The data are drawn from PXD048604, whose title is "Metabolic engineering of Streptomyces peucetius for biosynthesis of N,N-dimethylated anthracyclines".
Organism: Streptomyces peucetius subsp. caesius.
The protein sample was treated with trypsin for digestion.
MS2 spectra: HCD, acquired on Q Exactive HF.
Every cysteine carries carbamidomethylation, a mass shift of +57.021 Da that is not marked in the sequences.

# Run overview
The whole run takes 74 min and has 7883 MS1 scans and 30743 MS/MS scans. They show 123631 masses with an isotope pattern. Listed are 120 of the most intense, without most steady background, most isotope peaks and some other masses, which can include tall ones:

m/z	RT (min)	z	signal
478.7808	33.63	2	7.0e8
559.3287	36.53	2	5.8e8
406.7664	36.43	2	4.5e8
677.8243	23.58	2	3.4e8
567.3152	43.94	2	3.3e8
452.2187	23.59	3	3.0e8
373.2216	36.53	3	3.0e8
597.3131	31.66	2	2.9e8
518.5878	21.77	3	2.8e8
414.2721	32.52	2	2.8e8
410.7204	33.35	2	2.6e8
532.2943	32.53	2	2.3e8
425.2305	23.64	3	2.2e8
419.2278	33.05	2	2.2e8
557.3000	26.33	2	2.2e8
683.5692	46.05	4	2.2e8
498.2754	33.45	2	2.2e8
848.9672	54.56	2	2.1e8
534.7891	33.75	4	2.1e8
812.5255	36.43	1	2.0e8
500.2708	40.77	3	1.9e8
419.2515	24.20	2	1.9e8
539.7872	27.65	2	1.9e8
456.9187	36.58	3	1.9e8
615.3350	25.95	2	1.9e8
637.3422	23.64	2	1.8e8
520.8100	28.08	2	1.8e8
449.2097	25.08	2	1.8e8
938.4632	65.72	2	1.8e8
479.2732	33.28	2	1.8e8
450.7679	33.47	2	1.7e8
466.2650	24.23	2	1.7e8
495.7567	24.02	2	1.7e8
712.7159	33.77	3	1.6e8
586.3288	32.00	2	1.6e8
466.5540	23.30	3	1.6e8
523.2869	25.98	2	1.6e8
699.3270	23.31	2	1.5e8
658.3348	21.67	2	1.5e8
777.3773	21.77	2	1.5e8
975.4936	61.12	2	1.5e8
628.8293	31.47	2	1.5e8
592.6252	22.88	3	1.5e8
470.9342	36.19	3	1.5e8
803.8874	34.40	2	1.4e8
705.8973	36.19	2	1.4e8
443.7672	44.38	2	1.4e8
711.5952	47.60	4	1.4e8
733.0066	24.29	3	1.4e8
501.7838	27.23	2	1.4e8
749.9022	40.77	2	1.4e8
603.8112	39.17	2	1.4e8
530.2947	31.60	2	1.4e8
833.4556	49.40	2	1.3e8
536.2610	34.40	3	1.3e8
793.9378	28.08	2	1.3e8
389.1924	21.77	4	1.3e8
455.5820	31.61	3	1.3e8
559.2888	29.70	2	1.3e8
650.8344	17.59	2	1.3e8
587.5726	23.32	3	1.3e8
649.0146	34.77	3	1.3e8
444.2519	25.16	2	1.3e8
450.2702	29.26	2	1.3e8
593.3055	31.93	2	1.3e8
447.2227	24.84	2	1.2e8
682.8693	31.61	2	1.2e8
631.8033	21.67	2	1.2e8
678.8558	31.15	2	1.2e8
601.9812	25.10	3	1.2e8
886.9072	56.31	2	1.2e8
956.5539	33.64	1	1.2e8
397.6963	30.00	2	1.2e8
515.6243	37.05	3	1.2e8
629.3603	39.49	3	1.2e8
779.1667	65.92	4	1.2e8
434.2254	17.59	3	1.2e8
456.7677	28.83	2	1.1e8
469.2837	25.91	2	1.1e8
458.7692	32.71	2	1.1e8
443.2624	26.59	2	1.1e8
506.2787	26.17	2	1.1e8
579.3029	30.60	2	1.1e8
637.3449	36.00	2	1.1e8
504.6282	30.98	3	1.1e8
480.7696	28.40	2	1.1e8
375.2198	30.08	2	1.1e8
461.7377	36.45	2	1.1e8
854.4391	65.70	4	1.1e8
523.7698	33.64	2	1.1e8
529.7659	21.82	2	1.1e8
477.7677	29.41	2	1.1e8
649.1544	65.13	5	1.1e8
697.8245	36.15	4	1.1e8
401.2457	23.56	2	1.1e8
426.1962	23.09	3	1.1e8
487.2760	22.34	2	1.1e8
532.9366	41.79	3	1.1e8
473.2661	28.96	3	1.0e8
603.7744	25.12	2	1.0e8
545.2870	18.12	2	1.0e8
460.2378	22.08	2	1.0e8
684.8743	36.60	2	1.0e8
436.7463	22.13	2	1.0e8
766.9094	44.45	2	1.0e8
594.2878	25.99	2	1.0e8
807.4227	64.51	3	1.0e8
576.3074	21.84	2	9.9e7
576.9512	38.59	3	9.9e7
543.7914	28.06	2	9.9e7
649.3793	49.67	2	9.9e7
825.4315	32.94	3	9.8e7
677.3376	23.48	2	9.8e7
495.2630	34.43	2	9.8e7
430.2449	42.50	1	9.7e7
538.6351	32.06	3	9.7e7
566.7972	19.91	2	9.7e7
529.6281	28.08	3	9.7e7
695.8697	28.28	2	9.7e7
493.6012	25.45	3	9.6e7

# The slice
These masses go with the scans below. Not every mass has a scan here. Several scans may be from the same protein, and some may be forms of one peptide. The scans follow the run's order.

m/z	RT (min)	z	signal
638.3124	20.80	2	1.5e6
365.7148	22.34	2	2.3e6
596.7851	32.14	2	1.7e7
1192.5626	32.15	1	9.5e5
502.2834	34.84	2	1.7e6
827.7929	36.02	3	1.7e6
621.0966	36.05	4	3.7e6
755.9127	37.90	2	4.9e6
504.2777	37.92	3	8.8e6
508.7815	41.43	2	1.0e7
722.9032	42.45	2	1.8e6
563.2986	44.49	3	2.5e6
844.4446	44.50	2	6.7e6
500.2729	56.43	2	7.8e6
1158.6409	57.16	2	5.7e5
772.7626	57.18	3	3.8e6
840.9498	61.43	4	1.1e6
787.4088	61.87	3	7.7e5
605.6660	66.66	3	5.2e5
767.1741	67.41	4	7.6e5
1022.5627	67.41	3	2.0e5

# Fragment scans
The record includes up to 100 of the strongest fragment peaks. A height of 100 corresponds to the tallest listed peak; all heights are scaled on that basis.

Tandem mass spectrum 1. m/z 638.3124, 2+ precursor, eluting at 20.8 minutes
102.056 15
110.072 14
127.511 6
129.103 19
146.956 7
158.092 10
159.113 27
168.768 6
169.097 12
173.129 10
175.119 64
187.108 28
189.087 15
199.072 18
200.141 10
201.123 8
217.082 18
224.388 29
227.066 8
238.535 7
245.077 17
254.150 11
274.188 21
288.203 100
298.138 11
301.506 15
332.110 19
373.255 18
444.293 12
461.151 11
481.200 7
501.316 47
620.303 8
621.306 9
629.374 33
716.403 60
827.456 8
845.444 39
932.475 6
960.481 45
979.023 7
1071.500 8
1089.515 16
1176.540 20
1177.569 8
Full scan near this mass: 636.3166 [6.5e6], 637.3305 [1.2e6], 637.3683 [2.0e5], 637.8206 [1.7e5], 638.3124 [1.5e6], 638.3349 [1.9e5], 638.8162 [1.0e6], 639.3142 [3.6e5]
Fragment matches:
175.12	y1
274.19	y2
373.26	y3
444.29	y4
501.32	y5
629.37	y6
716.40	y7
845.44	y8
960.48	y9
1089.52	y10
1176.54	y11
187.11	b2
158.09	y1-NH3
1071.50	y10-H2O
169.10	b2-H2O
298.14	b3-H2O
159.11	a2
189.09	internal SE-CO
199.07	internal SE-H2O
217.08	internal SE
227.07	internal ED-H2O
245.08	internal ED
332.11	internal SED
461.15	internal SEDE
102.06	immonium E
Candidate: VSEDESQGAVVR [99%]
Source protein: DUF5931 domain-containing protein (OGH68_09295, A0ABY6I7E7)

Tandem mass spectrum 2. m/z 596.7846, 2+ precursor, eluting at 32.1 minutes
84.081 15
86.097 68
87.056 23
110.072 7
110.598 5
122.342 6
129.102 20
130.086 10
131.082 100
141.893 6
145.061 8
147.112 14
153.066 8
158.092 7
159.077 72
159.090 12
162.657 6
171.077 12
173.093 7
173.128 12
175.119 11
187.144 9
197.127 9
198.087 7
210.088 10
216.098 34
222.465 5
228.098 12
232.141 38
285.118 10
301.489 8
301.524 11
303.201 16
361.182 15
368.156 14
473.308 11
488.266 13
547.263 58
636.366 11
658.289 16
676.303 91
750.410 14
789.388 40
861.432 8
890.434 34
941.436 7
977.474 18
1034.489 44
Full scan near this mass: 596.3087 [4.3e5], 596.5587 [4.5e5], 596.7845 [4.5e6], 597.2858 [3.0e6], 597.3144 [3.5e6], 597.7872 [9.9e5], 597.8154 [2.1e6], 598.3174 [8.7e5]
Fragment matches:
175.12	y1
232.14	y2
361.18	y3
547.26	y4
676.30	y5
789.39	y6
890.43	y7
977.47	y8
1034.49	y9
159.08	b2
216.10	b3
158.09	y1-NH3
658.29	y5-H2O
198.09	b3-H2O
285.12	b4-H2O
131.08	a2
145.06	internal GS
86.10	immonium L/I
159.09	immonium W
Candidate: SAGSTIEWEGR [99%]
Source protein: Aspartate-semialdehyde dehydrogenase (asd, A0ABY6IJY3)
Apparently also in the isolation window: LSNENYGIGVK/2 at m/z 597.31, with y1 147.11, y3 303.20, y5 473.31, y6 636.37, y7 750.41

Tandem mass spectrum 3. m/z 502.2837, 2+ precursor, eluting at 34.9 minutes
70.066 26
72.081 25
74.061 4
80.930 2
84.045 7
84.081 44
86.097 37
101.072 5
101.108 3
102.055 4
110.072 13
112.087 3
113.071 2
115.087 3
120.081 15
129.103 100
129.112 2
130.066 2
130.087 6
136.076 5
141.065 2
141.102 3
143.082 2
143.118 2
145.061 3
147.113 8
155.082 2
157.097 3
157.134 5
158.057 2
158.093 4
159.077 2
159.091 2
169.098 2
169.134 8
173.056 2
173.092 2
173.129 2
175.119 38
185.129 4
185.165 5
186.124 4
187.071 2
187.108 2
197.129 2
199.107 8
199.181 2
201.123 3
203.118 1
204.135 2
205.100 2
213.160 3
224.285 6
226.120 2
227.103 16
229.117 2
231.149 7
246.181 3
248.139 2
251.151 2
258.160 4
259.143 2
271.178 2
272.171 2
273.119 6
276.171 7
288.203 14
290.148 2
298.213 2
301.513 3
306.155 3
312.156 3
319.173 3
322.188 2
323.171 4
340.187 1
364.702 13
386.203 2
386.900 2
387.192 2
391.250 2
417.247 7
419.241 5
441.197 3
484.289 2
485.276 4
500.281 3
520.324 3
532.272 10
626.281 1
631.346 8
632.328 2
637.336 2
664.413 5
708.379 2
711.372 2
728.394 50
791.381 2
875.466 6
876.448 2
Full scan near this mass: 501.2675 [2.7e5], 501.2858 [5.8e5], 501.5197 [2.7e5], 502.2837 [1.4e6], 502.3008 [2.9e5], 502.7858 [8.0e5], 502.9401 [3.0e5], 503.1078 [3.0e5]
Fragment matches:
175.12	y1
288.20	y2
417.25	y3
532.27	y4
631.35	y5
728.39	y6
364.70	y6 2+
875.47	y7
276.17	b2
158.09	y1-NH3
271.18	y2-NH3
711.37	y6-NH3
258.16	b2-H2O
259.14	b2-NH3
101.11	a1
169.13	internal PV-CO
197.13	internal PV
312.16	internal PVD
441.20	internal PVDE
70.07	immonium P
72.08	immonium V
84.05	immonium E-H2O
84.08	immonium K-NH3
86.10	immonium L/I
102.06	immonium E
112.09	immonium R-NH3
120.08	immonium F
129.11	immonium R
Candidate: KFPVDELR [99%]
Source protein: Aspartate-semialdehyde dehydrogenase (asd, A0ABY6IJY3)

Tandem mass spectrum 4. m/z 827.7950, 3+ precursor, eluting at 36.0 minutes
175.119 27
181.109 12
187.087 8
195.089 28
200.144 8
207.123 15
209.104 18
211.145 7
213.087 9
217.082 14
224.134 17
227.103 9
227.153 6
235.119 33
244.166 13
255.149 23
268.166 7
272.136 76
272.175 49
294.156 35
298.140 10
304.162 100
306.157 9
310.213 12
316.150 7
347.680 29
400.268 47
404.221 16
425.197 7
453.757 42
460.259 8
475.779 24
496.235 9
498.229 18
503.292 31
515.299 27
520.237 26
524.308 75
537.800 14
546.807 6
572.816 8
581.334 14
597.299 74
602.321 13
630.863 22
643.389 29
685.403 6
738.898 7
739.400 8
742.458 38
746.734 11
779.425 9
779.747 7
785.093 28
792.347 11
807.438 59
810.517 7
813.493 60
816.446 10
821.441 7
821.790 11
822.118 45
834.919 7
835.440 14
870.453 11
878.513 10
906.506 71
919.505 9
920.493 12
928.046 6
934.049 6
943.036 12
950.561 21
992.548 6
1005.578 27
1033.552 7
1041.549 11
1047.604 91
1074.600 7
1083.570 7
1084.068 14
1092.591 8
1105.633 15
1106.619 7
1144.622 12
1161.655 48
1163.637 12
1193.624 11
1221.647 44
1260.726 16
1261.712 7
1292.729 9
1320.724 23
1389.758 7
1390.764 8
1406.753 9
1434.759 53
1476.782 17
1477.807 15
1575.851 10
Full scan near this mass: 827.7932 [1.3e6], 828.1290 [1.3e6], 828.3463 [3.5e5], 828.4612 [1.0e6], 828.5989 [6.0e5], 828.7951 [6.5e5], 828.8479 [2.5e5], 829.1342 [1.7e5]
Fragment matches:
244.17	y2
400.27	y3
515.30	y4
643.39	y5
742.46	y6
813.49	y7
950.56	y8
475.78	y8 2+
1047.60	y9
524.31	y9 2+
1161.66	y10
581.33	y10 2+
1260.73	y11
630.86	y11 2+
1389.76	y12
1476.78	y13
738.90	y13 2+
1575.85	y14
943.04	y17 2+
1105.63	y20 2+
272.14	b2
498.23	b4
597.30	b5
347.68	b6 2+
807.44	b7
404.22	b7 2+
906.51	b8
453.76	b8 2+
1005.58	b9
503.29	b9 2+
1092.59	b10
546.81	b10 2+
1221.65	b11
1320.72	b12
1434.76	b13
870.45	b16 2+
1041.55	b19 2+
1144.62	y10-NH3
572.82	y10-NH3 2+
779.43	y14-H2O 2+
1074.60	b10-H2O
537.80	b10-H2O 2+
602.32	b11-H2O 2+
878.51	a8
1292.73	a12
821.79	prec-H2O 3+
822.12	prec-NH3 3+
181.11	internal HA-CO
207.12	internal PH-CO
209.10	internal HA
211.15	internal PL
213.09	internal DP
217.08	internal SE
227.10	internal PE
235.12	internal PH
298.14	internal VSE-H2O
306.16	internal PHA
310.21	internal VPL
316.15	internal VSE
739.40	y13 2+ M+1
1390.76	y12 M+1
Candidate: RDPEVPLVVSEVNPHAVKDRPK [99%]
Source protein: Aspartate-semialdehyde dehydrogenase (asd, A0ABY6IJY3)

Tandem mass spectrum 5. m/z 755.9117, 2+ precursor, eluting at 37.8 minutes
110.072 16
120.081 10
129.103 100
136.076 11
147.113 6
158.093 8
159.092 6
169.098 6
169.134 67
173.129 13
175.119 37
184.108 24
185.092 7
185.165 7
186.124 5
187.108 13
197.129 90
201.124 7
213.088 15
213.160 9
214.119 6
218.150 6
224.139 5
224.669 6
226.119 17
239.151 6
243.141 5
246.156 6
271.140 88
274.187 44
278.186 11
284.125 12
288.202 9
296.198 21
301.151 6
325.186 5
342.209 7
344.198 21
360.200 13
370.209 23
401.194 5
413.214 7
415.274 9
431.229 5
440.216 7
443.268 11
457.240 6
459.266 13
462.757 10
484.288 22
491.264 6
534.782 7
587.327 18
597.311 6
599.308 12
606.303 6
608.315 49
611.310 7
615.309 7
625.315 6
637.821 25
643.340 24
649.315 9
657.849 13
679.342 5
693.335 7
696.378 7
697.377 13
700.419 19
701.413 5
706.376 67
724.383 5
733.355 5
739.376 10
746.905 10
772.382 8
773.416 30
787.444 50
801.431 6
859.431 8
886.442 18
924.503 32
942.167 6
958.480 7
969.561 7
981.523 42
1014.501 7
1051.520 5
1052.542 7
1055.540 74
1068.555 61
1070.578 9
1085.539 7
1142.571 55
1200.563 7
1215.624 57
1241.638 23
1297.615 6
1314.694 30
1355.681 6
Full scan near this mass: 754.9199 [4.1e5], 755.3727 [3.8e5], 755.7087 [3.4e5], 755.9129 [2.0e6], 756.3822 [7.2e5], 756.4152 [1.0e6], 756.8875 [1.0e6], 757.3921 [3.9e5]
Fragment matches:
175.12	y1
246.16	y2
360.20	y3
459.27	y4
700.42	y6
787.44	y7
981.52	y9
491.26	y9 2+
1068.56	y10
534.78	y10 2+
1215.62	y11
608.32	y11 2+
1314.69	y12
657.85	y12 2+
706.38	y13 2+
197.13	b2
296.20	b3
443.27	b4
587.33	b6
724.38	b7
924.50	b9
462.76	b9 2+
158.09	y1-NH3
1051.52	y10-NH3
599.31	y11-H2O 2+
697.38	y13-H2O 2+
278.19	b3-H2O
169.13	a2
415.27	a4
746.91	prec-H2O 2+
173.13	internal SL-CO
186.12	internal VN-CO
201.12	internal SL
214.12	internal VN
344.20	internal PVF
413.21	internal QVNA
431.23	internal PVFS
625.32	internal PVFSGH
110.07	immonium H
120.08	immonium F
Candidate: VPVFSGHSLQVNAR [99%]
Source protein: Aspartate-semialdehyde dehydrogenase (asd, A0ABY6IJY3)

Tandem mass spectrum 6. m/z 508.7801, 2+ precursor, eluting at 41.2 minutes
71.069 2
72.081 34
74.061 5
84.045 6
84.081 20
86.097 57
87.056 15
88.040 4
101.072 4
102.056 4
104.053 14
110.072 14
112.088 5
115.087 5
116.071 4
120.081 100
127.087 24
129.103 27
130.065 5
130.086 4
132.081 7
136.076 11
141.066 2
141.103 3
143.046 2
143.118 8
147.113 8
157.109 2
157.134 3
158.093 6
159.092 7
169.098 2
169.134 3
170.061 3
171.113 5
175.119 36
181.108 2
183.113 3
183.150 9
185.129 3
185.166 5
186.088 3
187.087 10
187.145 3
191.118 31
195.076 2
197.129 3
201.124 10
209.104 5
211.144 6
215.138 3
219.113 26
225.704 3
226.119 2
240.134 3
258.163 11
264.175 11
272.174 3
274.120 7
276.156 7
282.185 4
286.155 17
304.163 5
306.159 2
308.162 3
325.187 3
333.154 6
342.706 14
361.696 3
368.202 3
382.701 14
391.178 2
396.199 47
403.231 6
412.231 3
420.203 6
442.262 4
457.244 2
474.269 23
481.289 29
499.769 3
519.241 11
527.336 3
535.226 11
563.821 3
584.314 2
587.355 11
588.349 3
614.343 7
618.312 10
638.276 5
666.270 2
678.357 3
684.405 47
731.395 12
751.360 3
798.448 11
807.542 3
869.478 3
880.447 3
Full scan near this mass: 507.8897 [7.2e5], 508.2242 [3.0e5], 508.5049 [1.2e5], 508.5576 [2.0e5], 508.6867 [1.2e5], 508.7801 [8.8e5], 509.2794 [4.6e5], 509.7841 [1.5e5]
Fragment matches:
175.12	y1
304.16	y2
403.23	y3
474.27	y4
587.36	y5
684.41	y6
342.71	y6 2+
798.45	y7
869.48	y8
219.11	b2
333.15	b3
157.11	y1-H2O
158.09	y1-NH3
286.16	y2-H2O
457.24	y4-NH3
191.12	a2
143.12	internal AV-CO
157.13	internal LA-CO
171.11	internal AV
183.15	internal PL-CO
185.13	internal LA
186.09	internal AN
211.14	internal PL
325.19	internal NPL
72.08	immonium V
84.05	immonium E-H2O
86.10	immonium L/I
87.06	immonium N
102.06	immonium E
112.09	immonium R-NH3
120.08	immonium F
Candidate: FANPLAVER [99%]
Source protein: Aspartate-semialdehyde dehydrogenase (asd, A0ABY6IJY3)

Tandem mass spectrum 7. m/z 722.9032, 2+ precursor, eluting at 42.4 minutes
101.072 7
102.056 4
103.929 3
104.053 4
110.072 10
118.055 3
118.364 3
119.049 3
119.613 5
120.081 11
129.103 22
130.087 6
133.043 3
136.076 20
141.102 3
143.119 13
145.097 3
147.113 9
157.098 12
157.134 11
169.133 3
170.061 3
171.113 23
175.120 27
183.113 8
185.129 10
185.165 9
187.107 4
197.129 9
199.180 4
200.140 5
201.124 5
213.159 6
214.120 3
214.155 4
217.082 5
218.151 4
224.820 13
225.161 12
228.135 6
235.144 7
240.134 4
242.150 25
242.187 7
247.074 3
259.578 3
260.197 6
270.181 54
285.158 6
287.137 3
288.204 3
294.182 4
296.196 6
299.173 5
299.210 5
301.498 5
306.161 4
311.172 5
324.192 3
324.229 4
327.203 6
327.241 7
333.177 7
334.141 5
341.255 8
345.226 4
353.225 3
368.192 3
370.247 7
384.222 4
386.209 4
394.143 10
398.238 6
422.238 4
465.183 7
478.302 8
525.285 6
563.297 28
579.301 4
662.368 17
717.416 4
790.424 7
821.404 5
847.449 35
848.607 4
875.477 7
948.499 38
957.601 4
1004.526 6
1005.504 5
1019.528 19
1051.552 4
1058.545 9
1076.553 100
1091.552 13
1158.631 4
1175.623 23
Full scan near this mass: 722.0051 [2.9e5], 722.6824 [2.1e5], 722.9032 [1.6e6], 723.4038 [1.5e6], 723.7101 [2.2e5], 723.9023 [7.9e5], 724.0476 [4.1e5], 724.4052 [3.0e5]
Fragment matches:
175.12	y1
306.16	y2
563.30	y5
662.37	y6
790.42	y7
847.45	y8
948.50	y9
1019.53	y10
1076.55	y11
1175.62	y12
157.10	b2
270.18	b3
1058.55	y11-H2O
129.10	a2
242.19	a3
183.11	internal TV-H2O
185.17	internal IV-CO
200.14	internal QV-CO
201.12	internal TV
213.16	internal IV
228.14	internal QV
285.16	internal GQV
287.14	internal TGQ
327.20	internal GIVG
101.07	immonium Q
104.05	immonium M
Candidate: VGIVGATGQVGTVMR [99%]
Source protein: Aspartate-semialdehyde dehydrogenase (asd, A0ABY6IJY3)
Apparently also in the isolation window: IGAISESATLAVDAK/2 at m/z 723.40, with y1 147.11, b2 171.11, y2 218.15, b3 242.15, y3 333.18, y7 717.42, y10 1004.53

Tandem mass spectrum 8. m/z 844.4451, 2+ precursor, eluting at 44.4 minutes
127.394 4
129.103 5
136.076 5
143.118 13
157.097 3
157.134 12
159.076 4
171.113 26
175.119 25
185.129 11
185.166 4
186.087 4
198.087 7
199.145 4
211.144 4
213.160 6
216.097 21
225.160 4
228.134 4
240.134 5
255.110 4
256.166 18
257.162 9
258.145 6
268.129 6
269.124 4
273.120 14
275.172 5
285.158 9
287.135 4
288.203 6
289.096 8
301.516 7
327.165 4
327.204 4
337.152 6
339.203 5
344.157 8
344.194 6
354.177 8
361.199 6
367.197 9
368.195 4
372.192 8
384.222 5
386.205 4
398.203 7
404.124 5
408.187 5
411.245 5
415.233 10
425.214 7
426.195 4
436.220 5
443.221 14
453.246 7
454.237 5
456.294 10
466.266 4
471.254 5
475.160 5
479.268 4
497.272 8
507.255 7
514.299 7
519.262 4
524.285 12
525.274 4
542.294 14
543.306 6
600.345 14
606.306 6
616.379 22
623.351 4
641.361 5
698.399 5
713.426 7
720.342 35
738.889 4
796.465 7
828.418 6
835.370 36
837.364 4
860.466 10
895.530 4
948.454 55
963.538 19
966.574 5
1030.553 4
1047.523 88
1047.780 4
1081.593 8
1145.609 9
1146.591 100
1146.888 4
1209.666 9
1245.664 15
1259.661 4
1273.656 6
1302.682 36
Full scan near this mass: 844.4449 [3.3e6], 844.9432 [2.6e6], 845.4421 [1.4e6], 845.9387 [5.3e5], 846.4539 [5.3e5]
Fragment matches:
175.12	y1
361.20	y2
519.26	y4
606.31	y5
720.34	y6
835.37	y7
948.45	y8
1047.52	y9
1146.59	y10
1245.66	y11
1302.68	y12
171.11	b2
258.15	b3
386.21	b4
443.22	b5
542.29	b6
641.36	b7
240.13	b3-H2O
368.20	b4-H2O
425.21	b5-H2O
426.20	b5-NH3
524.29	b6-H2O
623.35	b7-H2O
143.12	a2
415.23	a5
514.30	a6
129.10	internal GV-CO
157.10	internal GV
159.08	internal AS
185.17	internal VI-CO
186.09	internal QG
198.09	internal SQ-H2O
199.15	internal VV
213.16	internal VI
216.10	internal SQ
255.11	internal SQG-H2O
256.17	internal GVV
269.12	internal ASQ-H2O
273.12	internal SQG
285.16	internal QGV
287.14	internal ASQ
344.16	internal ASQG
384.22	internal QGVV
Candidate: VASQGVVVIDNSSAWR [99%]
Source protein: Aspartate-semialdehyde dehydrogenase (asd, A0ABY6IJY3)

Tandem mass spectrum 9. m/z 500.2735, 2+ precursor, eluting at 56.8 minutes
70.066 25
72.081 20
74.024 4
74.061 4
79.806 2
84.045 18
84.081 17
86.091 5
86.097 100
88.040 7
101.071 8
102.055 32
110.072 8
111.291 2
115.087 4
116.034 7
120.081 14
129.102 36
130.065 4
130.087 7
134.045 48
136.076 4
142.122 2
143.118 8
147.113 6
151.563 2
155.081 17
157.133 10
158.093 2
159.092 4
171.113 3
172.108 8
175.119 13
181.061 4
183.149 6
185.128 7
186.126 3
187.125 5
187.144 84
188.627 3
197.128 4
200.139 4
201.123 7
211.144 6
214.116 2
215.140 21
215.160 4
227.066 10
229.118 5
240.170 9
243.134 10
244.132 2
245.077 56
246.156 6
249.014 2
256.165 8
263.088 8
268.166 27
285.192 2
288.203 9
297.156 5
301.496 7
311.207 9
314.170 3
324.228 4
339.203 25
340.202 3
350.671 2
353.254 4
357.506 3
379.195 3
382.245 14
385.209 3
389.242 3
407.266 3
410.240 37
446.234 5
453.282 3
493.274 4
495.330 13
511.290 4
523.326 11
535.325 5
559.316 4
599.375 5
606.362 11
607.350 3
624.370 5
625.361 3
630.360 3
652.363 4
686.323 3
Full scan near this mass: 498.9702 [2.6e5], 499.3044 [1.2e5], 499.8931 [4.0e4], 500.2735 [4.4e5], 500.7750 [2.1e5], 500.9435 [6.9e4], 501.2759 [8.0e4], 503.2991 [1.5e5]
Fragment matches: no assignments
Candidate: unidentified

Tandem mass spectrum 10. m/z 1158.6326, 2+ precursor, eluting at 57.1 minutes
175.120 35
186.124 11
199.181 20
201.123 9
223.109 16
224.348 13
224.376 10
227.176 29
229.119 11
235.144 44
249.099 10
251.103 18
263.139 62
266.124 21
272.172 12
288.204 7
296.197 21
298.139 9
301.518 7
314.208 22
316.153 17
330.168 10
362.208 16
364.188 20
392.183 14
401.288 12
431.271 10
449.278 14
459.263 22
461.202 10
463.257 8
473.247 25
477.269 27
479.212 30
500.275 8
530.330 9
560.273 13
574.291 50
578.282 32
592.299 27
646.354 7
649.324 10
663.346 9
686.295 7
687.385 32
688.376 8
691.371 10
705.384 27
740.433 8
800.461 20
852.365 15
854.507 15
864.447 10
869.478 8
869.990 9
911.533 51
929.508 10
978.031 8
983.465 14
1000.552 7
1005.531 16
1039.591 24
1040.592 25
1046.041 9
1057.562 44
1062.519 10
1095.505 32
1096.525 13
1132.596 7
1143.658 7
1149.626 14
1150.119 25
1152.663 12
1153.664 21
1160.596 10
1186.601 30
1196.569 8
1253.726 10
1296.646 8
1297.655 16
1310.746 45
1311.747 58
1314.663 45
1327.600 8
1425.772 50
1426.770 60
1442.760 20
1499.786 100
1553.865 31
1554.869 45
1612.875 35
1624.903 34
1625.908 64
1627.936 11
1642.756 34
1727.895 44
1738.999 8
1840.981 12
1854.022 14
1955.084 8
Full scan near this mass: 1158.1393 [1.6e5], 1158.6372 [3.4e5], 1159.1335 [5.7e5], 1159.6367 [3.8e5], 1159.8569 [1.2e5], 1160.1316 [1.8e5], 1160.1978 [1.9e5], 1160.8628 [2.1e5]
Fragment matches:
175.12	y1
288.20	y2
401.29	y3
530.33	y4
854.51	y7
911.53	y8
1040.59	y9
1153.66	y10
1311.75	y12
1426.77	y13
1554.87	y14
1625.91	y15
1739.00	y16
869.99	y16 2+
1854.02	y17
978.03	y18 2+
263.14	b2
362.21	b3
463.26	b4
578.28	b5
691.37	b6
1005.53	b9
740.43	y6-NH3
560.27	b5-H2O
235.14	a2
1149.63	prec-H2O 2+
1150.12	prec-NH3 2+
298.14	internal VTD-H2O
316.15	internal VTD
330.17	internal TDI
Candidate: YVVTDIAKDGTLQ(deam)GPNLELLR [90%]

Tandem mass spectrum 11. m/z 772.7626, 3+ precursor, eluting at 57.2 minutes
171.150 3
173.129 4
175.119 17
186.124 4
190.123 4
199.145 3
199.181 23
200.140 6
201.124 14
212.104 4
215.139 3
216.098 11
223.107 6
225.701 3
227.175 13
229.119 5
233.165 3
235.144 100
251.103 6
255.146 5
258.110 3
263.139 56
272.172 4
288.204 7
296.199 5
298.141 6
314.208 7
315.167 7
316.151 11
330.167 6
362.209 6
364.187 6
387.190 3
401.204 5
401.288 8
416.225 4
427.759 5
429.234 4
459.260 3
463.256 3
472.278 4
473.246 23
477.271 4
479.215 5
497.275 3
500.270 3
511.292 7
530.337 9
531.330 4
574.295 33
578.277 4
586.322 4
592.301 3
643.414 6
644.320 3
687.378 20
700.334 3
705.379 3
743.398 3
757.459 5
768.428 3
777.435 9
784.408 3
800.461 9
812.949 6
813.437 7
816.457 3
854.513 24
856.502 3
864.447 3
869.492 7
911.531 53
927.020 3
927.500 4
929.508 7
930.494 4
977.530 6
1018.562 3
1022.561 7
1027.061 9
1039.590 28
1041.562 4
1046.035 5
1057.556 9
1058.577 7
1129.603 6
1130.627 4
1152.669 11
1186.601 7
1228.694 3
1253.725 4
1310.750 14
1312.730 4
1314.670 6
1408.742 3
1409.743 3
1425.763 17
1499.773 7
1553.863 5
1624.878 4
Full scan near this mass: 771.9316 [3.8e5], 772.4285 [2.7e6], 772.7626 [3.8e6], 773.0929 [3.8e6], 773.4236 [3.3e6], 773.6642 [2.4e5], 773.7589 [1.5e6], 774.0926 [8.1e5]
Fragment matches:
175.12	y1
288.20	y2
401.29	y3
530.34	y4
643.41	y5
757.46	y6
854.51	y7
427.76	y7 2+
911.53	y8
1039.59	y9
1152.67	y10
1253.73	y11
1310.75	y12
1425.76	y13
1553.86	y14
777.44	y14 2+
1624.88	y15
812.95	y15 2+
869.49	y16 2+
927.02	y17 2+
977.53	y18 2+
1027.06	y19 2+
263.14	b2
362.21	b3
463.26	b4
578.28	b5
1022.56	y9-NH3
511.29	y9-H2O 2+
1408.74	y13-NH3
768.43	y14-H2O 2+
1018.56	y19-NH3 2+
235.14	a2
171.15	internal VV-CO
173.13	internal VT-CO
199.15	internal VV
199.18	internal LL-CO
200.14	internal AK
201.12	internal VT
212.10	internal PN
215.14	internal TL
227.18	internal LL
229.12	internal DI
298.14	internal VTD-H2O
315.17	internal AKD
316.15	internal VTD
330.17	internal TDI
387.19	internal DGTL
401.20	internal TDIA
429.23	internal VTDI
1409.74	y13-NH3 M+1
Candidate: YVVTDIAKDGTLQGPNLELLR selected as M+1 [99%]

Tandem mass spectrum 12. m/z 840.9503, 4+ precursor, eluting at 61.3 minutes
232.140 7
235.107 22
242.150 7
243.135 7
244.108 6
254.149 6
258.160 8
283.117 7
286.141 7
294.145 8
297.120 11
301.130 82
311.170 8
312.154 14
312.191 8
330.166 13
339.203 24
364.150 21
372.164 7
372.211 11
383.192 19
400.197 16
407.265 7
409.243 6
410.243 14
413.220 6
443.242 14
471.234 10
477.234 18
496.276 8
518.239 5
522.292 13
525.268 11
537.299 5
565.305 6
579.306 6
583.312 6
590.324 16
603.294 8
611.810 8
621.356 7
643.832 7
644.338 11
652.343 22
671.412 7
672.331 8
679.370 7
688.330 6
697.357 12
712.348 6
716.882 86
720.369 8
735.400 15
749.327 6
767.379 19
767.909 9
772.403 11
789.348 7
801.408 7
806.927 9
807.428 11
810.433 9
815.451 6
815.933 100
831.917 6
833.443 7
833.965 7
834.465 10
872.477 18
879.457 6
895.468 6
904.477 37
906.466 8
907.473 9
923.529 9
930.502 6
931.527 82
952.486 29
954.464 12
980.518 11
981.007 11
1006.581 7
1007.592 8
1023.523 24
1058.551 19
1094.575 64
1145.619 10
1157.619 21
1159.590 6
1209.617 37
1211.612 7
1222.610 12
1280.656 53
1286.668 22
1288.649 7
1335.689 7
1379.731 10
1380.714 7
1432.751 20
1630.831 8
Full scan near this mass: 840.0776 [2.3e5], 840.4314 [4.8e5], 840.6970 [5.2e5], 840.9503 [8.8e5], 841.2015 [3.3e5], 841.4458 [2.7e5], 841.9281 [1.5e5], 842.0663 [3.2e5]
Fragment matches:
232.14	y2
652.34	y6
767.38	y7
895.47	y8
952.49	y9
1023.52	y10
1094.58	y11
1222.61	y12
611.81	y12 2+
1335.69	y13
1432.75	y14
716.88	y14 2+
1630.83	y16
815.93	y16 2+
872.48	y17 2+
980.52	y19 2+
235.11	b2
364.15	b3
477.23	b4
590.32	b5
833.44	b7
904.48	b8
1058.55	b10
1157.62	b11
579.31	b11 2+
1286.67	b12
643.83	b12 2+
603.29	y12-NH3 2+
806.93	y16-H2O 2+
807.43	y16-NH3 2+
1380.71	b27-H2O 2+
242.15	internal LQ
243.14	internal EL
254.15	internal PGV
286.14	internal GVE
312.15	internal ELS-H2O
312.19	internal IPT
330.17	internal ELS
339.20	internal PLQ
383.19	internal PGVE
409.24	internal IPTP
410.24	internal PLQA
496.28	internal PGVEL
537.30	internal PTPLQ
583.31	internal PGVELS
644.34	b12 2+ M+1
Candidate: AYELLKDAPGVELSEIPTPLQAAGKDASYVGR selected as M+2 [99%]
Source protein: Aspartate-semialdehyde dehydrogenase (asd, A0ABY6IJY3)

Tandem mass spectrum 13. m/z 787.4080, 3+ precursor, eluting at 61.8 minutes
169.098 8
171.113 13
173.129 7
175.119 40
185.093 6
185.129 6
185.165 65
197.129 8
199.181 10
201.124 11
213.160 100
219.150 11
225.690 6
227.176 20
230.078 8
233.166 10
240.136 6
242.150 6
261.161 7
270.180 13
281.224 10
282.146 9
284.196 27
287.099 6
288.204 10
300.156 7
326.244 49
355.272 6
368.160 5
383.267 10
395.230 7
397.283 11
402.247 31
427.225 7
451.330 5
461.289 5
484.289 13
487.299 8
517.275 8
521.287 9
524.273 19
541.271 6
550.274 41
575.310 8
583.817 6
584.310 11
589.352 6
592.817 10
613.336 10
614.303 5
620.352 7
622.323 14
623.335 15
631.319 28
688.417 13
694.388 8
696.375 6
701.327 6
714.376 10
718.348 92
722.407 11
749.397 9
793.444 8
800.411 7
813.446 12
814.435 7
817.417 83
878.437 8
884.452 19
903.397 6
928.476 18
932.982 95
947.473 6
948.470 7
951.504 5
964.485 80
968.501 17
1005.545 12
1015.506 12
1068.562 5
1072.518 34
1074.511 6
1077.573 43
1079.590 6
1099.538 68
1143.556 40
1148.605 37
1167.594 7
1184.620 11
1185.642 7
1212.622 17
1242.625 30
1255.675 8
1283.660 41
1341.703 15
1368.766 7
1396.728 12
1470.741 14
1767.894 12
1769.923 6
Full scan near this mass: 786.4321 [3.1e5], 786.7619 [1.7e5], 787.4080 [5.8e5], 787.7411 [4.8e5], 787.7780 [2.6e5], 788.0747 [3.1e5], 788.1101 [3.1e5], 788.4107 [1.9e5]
Fragment matches:
175.12	y1
288.20	y2
402.25	y3
517.28	y4
631.32	y5
718.35	y6
817.42	y7
964.49	y8
1077.57	y9
1148.61	y10
484.29	b4
613.34	b5
714.38	b6
813.45	b7
928.48	b8
1099.54	b10
550.27	b10 2+
1212.62	b11
1283.66	b12
701.33	y6-NH3
696.38	b6-H2O
541.27	b10-H2O 2+
171.11	internal GL
173.13	internal TV-CO
185.13	internal LA
201.12	internal TV
230.08	internal DN
233.17	internal LF-CO
242.15	internal GLA
261.16	internal LF
287.10	internal DNG
Candidate: IRVDETVDNGLALFVSNDNLR [90%]
Source protein: Aspartate-semialdehyde dehydrogenase (asd, A0ABY6IJY3)

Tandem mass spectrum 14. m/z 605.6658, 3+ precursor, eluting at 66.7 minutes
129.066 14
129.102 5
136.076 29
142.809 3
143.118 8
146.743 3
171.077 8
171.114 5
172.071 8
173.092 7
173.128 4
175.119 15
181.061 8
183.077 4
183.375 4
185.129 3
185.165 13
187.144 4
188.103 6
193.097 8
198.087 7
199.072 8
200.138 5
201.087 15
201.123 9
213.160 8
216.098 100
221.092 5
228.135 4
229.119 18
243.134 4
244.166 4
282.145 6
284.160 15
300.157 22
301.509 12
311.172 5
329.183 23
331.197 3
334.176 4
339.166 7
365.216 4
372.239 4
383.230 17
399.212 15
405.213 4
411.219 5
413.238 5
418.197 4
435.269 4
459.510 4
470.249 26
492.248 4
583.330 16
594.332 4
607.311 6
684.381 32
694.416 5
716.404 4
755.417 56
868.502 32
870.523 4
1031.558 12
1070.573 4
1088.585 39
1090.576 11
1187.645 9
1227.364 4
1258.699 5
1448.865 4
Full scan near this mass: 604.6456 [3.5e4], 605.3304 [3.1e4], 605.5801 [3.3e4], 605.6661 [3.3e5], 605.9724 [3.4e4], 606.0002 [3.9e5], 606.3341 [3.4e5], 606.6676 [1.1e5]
Fragment matches:
175.12	y1
399.21	y3
470.25	y4
583.33	y5
684.38	y6
755.42	y7
868.50	y8
1031.56	y9
1088.59	y10
1187.65	y11
594.33	y11 2+
1258.70	y12
216.10	b2
329.18	b3
334.18	y6-NH3 2+
1070.57	y10-H2O
198.09	b2-H2O
199.07	b2-NH3
311.17	b3-H2O
411.22	b4-NH3
188.10	a2
143.12	internal AV-CO
171.11	internal AV
173.09	internal AT
183.08	internal EA-H2O
185.13	internal LA
185.17	internal LV-CO
193.10	internal GY-CO
200.14	internal NL-CO
201.09	internal EA
201.12	internal VE-CO
213.16	internal LV
221.09	internal GY
228.14	internal NL
229.12	internal VE
282.15	internal VEA-H2O
300.16	internal VEA
405.21	internal GYLA
413.24	internal LVEA
136.08	immonium Y
Candidate: TNLVEAVGYLATLASHR [99%]
Source protein: DNA replication and repair protein RecF (recF, A0ABY6I8W6)

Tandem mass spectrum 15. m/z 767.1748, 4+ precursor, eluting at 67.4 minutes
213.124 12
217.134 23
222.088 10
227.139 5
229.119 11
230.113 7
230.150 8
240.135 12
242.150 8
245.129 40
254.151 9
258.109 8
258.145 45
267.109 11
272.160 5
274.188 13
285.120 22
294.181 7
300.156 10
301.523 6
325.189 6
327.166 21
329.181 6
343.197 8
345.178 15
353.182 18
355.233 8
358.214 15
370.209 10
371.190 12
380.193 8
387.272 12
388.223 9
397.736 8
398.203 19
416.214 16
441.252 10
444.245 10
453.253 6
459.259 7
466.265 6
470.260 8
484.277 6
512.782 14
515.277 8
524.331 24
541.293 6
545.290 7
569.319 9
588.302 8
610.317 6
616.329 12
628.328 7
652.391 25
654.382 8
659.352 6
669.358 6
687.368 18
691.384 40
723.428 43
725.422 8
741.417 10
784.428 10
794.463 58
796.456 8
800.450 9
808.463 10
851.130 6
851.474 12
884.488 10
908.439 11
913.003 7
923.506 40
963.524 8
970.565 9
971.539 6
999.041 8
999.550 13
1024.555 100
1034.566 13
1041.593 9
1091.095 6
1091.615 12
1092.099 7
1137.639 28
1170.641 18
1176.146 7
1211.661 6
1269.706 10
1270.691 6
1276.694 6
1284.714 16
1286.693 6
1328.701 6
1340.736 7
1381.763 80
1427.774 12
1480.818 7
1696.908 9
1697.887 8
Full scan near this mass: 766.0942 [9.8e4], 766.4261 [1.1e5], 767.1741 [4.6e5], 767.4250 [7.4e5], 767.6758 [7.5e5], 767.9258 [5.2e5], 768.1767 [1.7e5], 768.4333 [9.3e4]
Fragment matches:
274.19	y2
387.27	y3
524.33	y4
652.39	y5
723.43	y6
794.46	y7
397.74	y7 2+
923.51	y8
1024.56	y9
512.78	y9 2+
1137.64	y10
569.32	y10 2+
1284.71	y11
1381.76	y12
691.38	y12 2+
1480.82	y13
1696.91	y15
913.00	y16 2+
963.52	y17 2+
999.04	y18 2+
1034.57	y19 2+
1091.10	y20 2+
1176.15	y22 2+
1211.66	y23 2+
851.13	y24 3+
258.15	b3
345.18	b4
416.21	b5
515.28	b6
453.25	y8-H2O 2+
240.14	b3-H2O
327.17	b4-H2O
398.20	b5-H2O
230.15	a3
217.13	internal PF-CO
229.12	internal VE
242.15	internal AGL
245.13	internal PF
254.15	internal LSA-H2O
258.11	internal EAG
272.16	internal LSA
300.16	internal AVE
329.18	internal GLSA
355.23	internal AGLL
358.21	internal PFI
371.19	internal AVEA
444.25	internal KSEV
459.26	internal PFIT
588.30	internal PFITE
999.55	y18 2+ M+1
Candidate: SGLSAVEAGLLAATKSEVPFITEAAQHLVR [99%]

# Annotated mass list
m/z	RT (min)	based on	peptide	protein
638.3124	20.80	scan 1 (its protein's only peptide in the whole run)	VSEDESQGAVVR	DUF5931 domain-containing protein (A0ABY6I7E7) (rests on one peptide)
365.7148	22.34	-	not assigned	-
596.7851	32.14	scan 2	SAGSTIEWEGR	asd
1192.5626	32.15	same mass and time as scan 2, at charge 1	SAGSTIEWEGR	asd
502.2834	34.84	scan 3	KFPVDELR	asd
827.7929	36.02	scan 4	RDPEVPLVVSEVNPHAVKDRPK	asd
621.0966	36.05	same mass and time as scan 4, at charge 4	RDPEVPLVVSEVNPHAVKDRPK	asd
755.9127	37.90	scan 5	VPVFSGHSLQVNAR	asd
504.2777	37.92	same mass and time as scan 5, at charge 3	VPVFSGHSLQVNAR	asd
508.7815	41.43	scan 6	FANPLAVER	asd
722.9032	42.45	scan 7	VGIVGATGQVGTVMR	asd
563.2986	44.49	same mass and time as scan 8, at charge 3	VASQGVVVIDNSSAWR	asd
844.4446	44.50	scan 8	VASQGVVVIDNSSAWR	asd
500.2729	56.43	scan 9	not assigned	-
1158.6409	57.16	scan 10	YVVTDIAKDGTLQ(deam)GPNLELLR	-
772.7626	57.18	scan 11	YVVTDIAKDGTLQGPNLELLR selected as M+1	-
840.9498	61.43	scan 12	AYELLKDAPGVELSEIPTPLQAAGKDASYVGR selected as M+2	asd
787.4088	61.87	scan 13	IRVDETVDNGLALFVSNDNLR	asd
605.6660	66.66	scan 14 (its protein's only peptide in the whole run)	TNLVEAVGYLATLASHR	recF (rests on one peptide)
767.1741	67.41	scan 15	SGLSAVEAGLLAATKSEVPFITEAAQHLVR	-
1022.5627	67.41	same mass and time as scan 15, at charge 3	SGLSAVEAGLLAATKSEVPFITEAAQHLVR	-

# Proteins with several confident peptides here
- Scans 2, 3, 4, 5, 6, 7, 8, 12 and 13: 9 peptides of Aspartate-semialdehyde dehydrogenase (asd, A0ABY6IJY3). These scans cover residues 3-17, 24-31, 38-48, 82-119 and 247-322 of its 342 residues.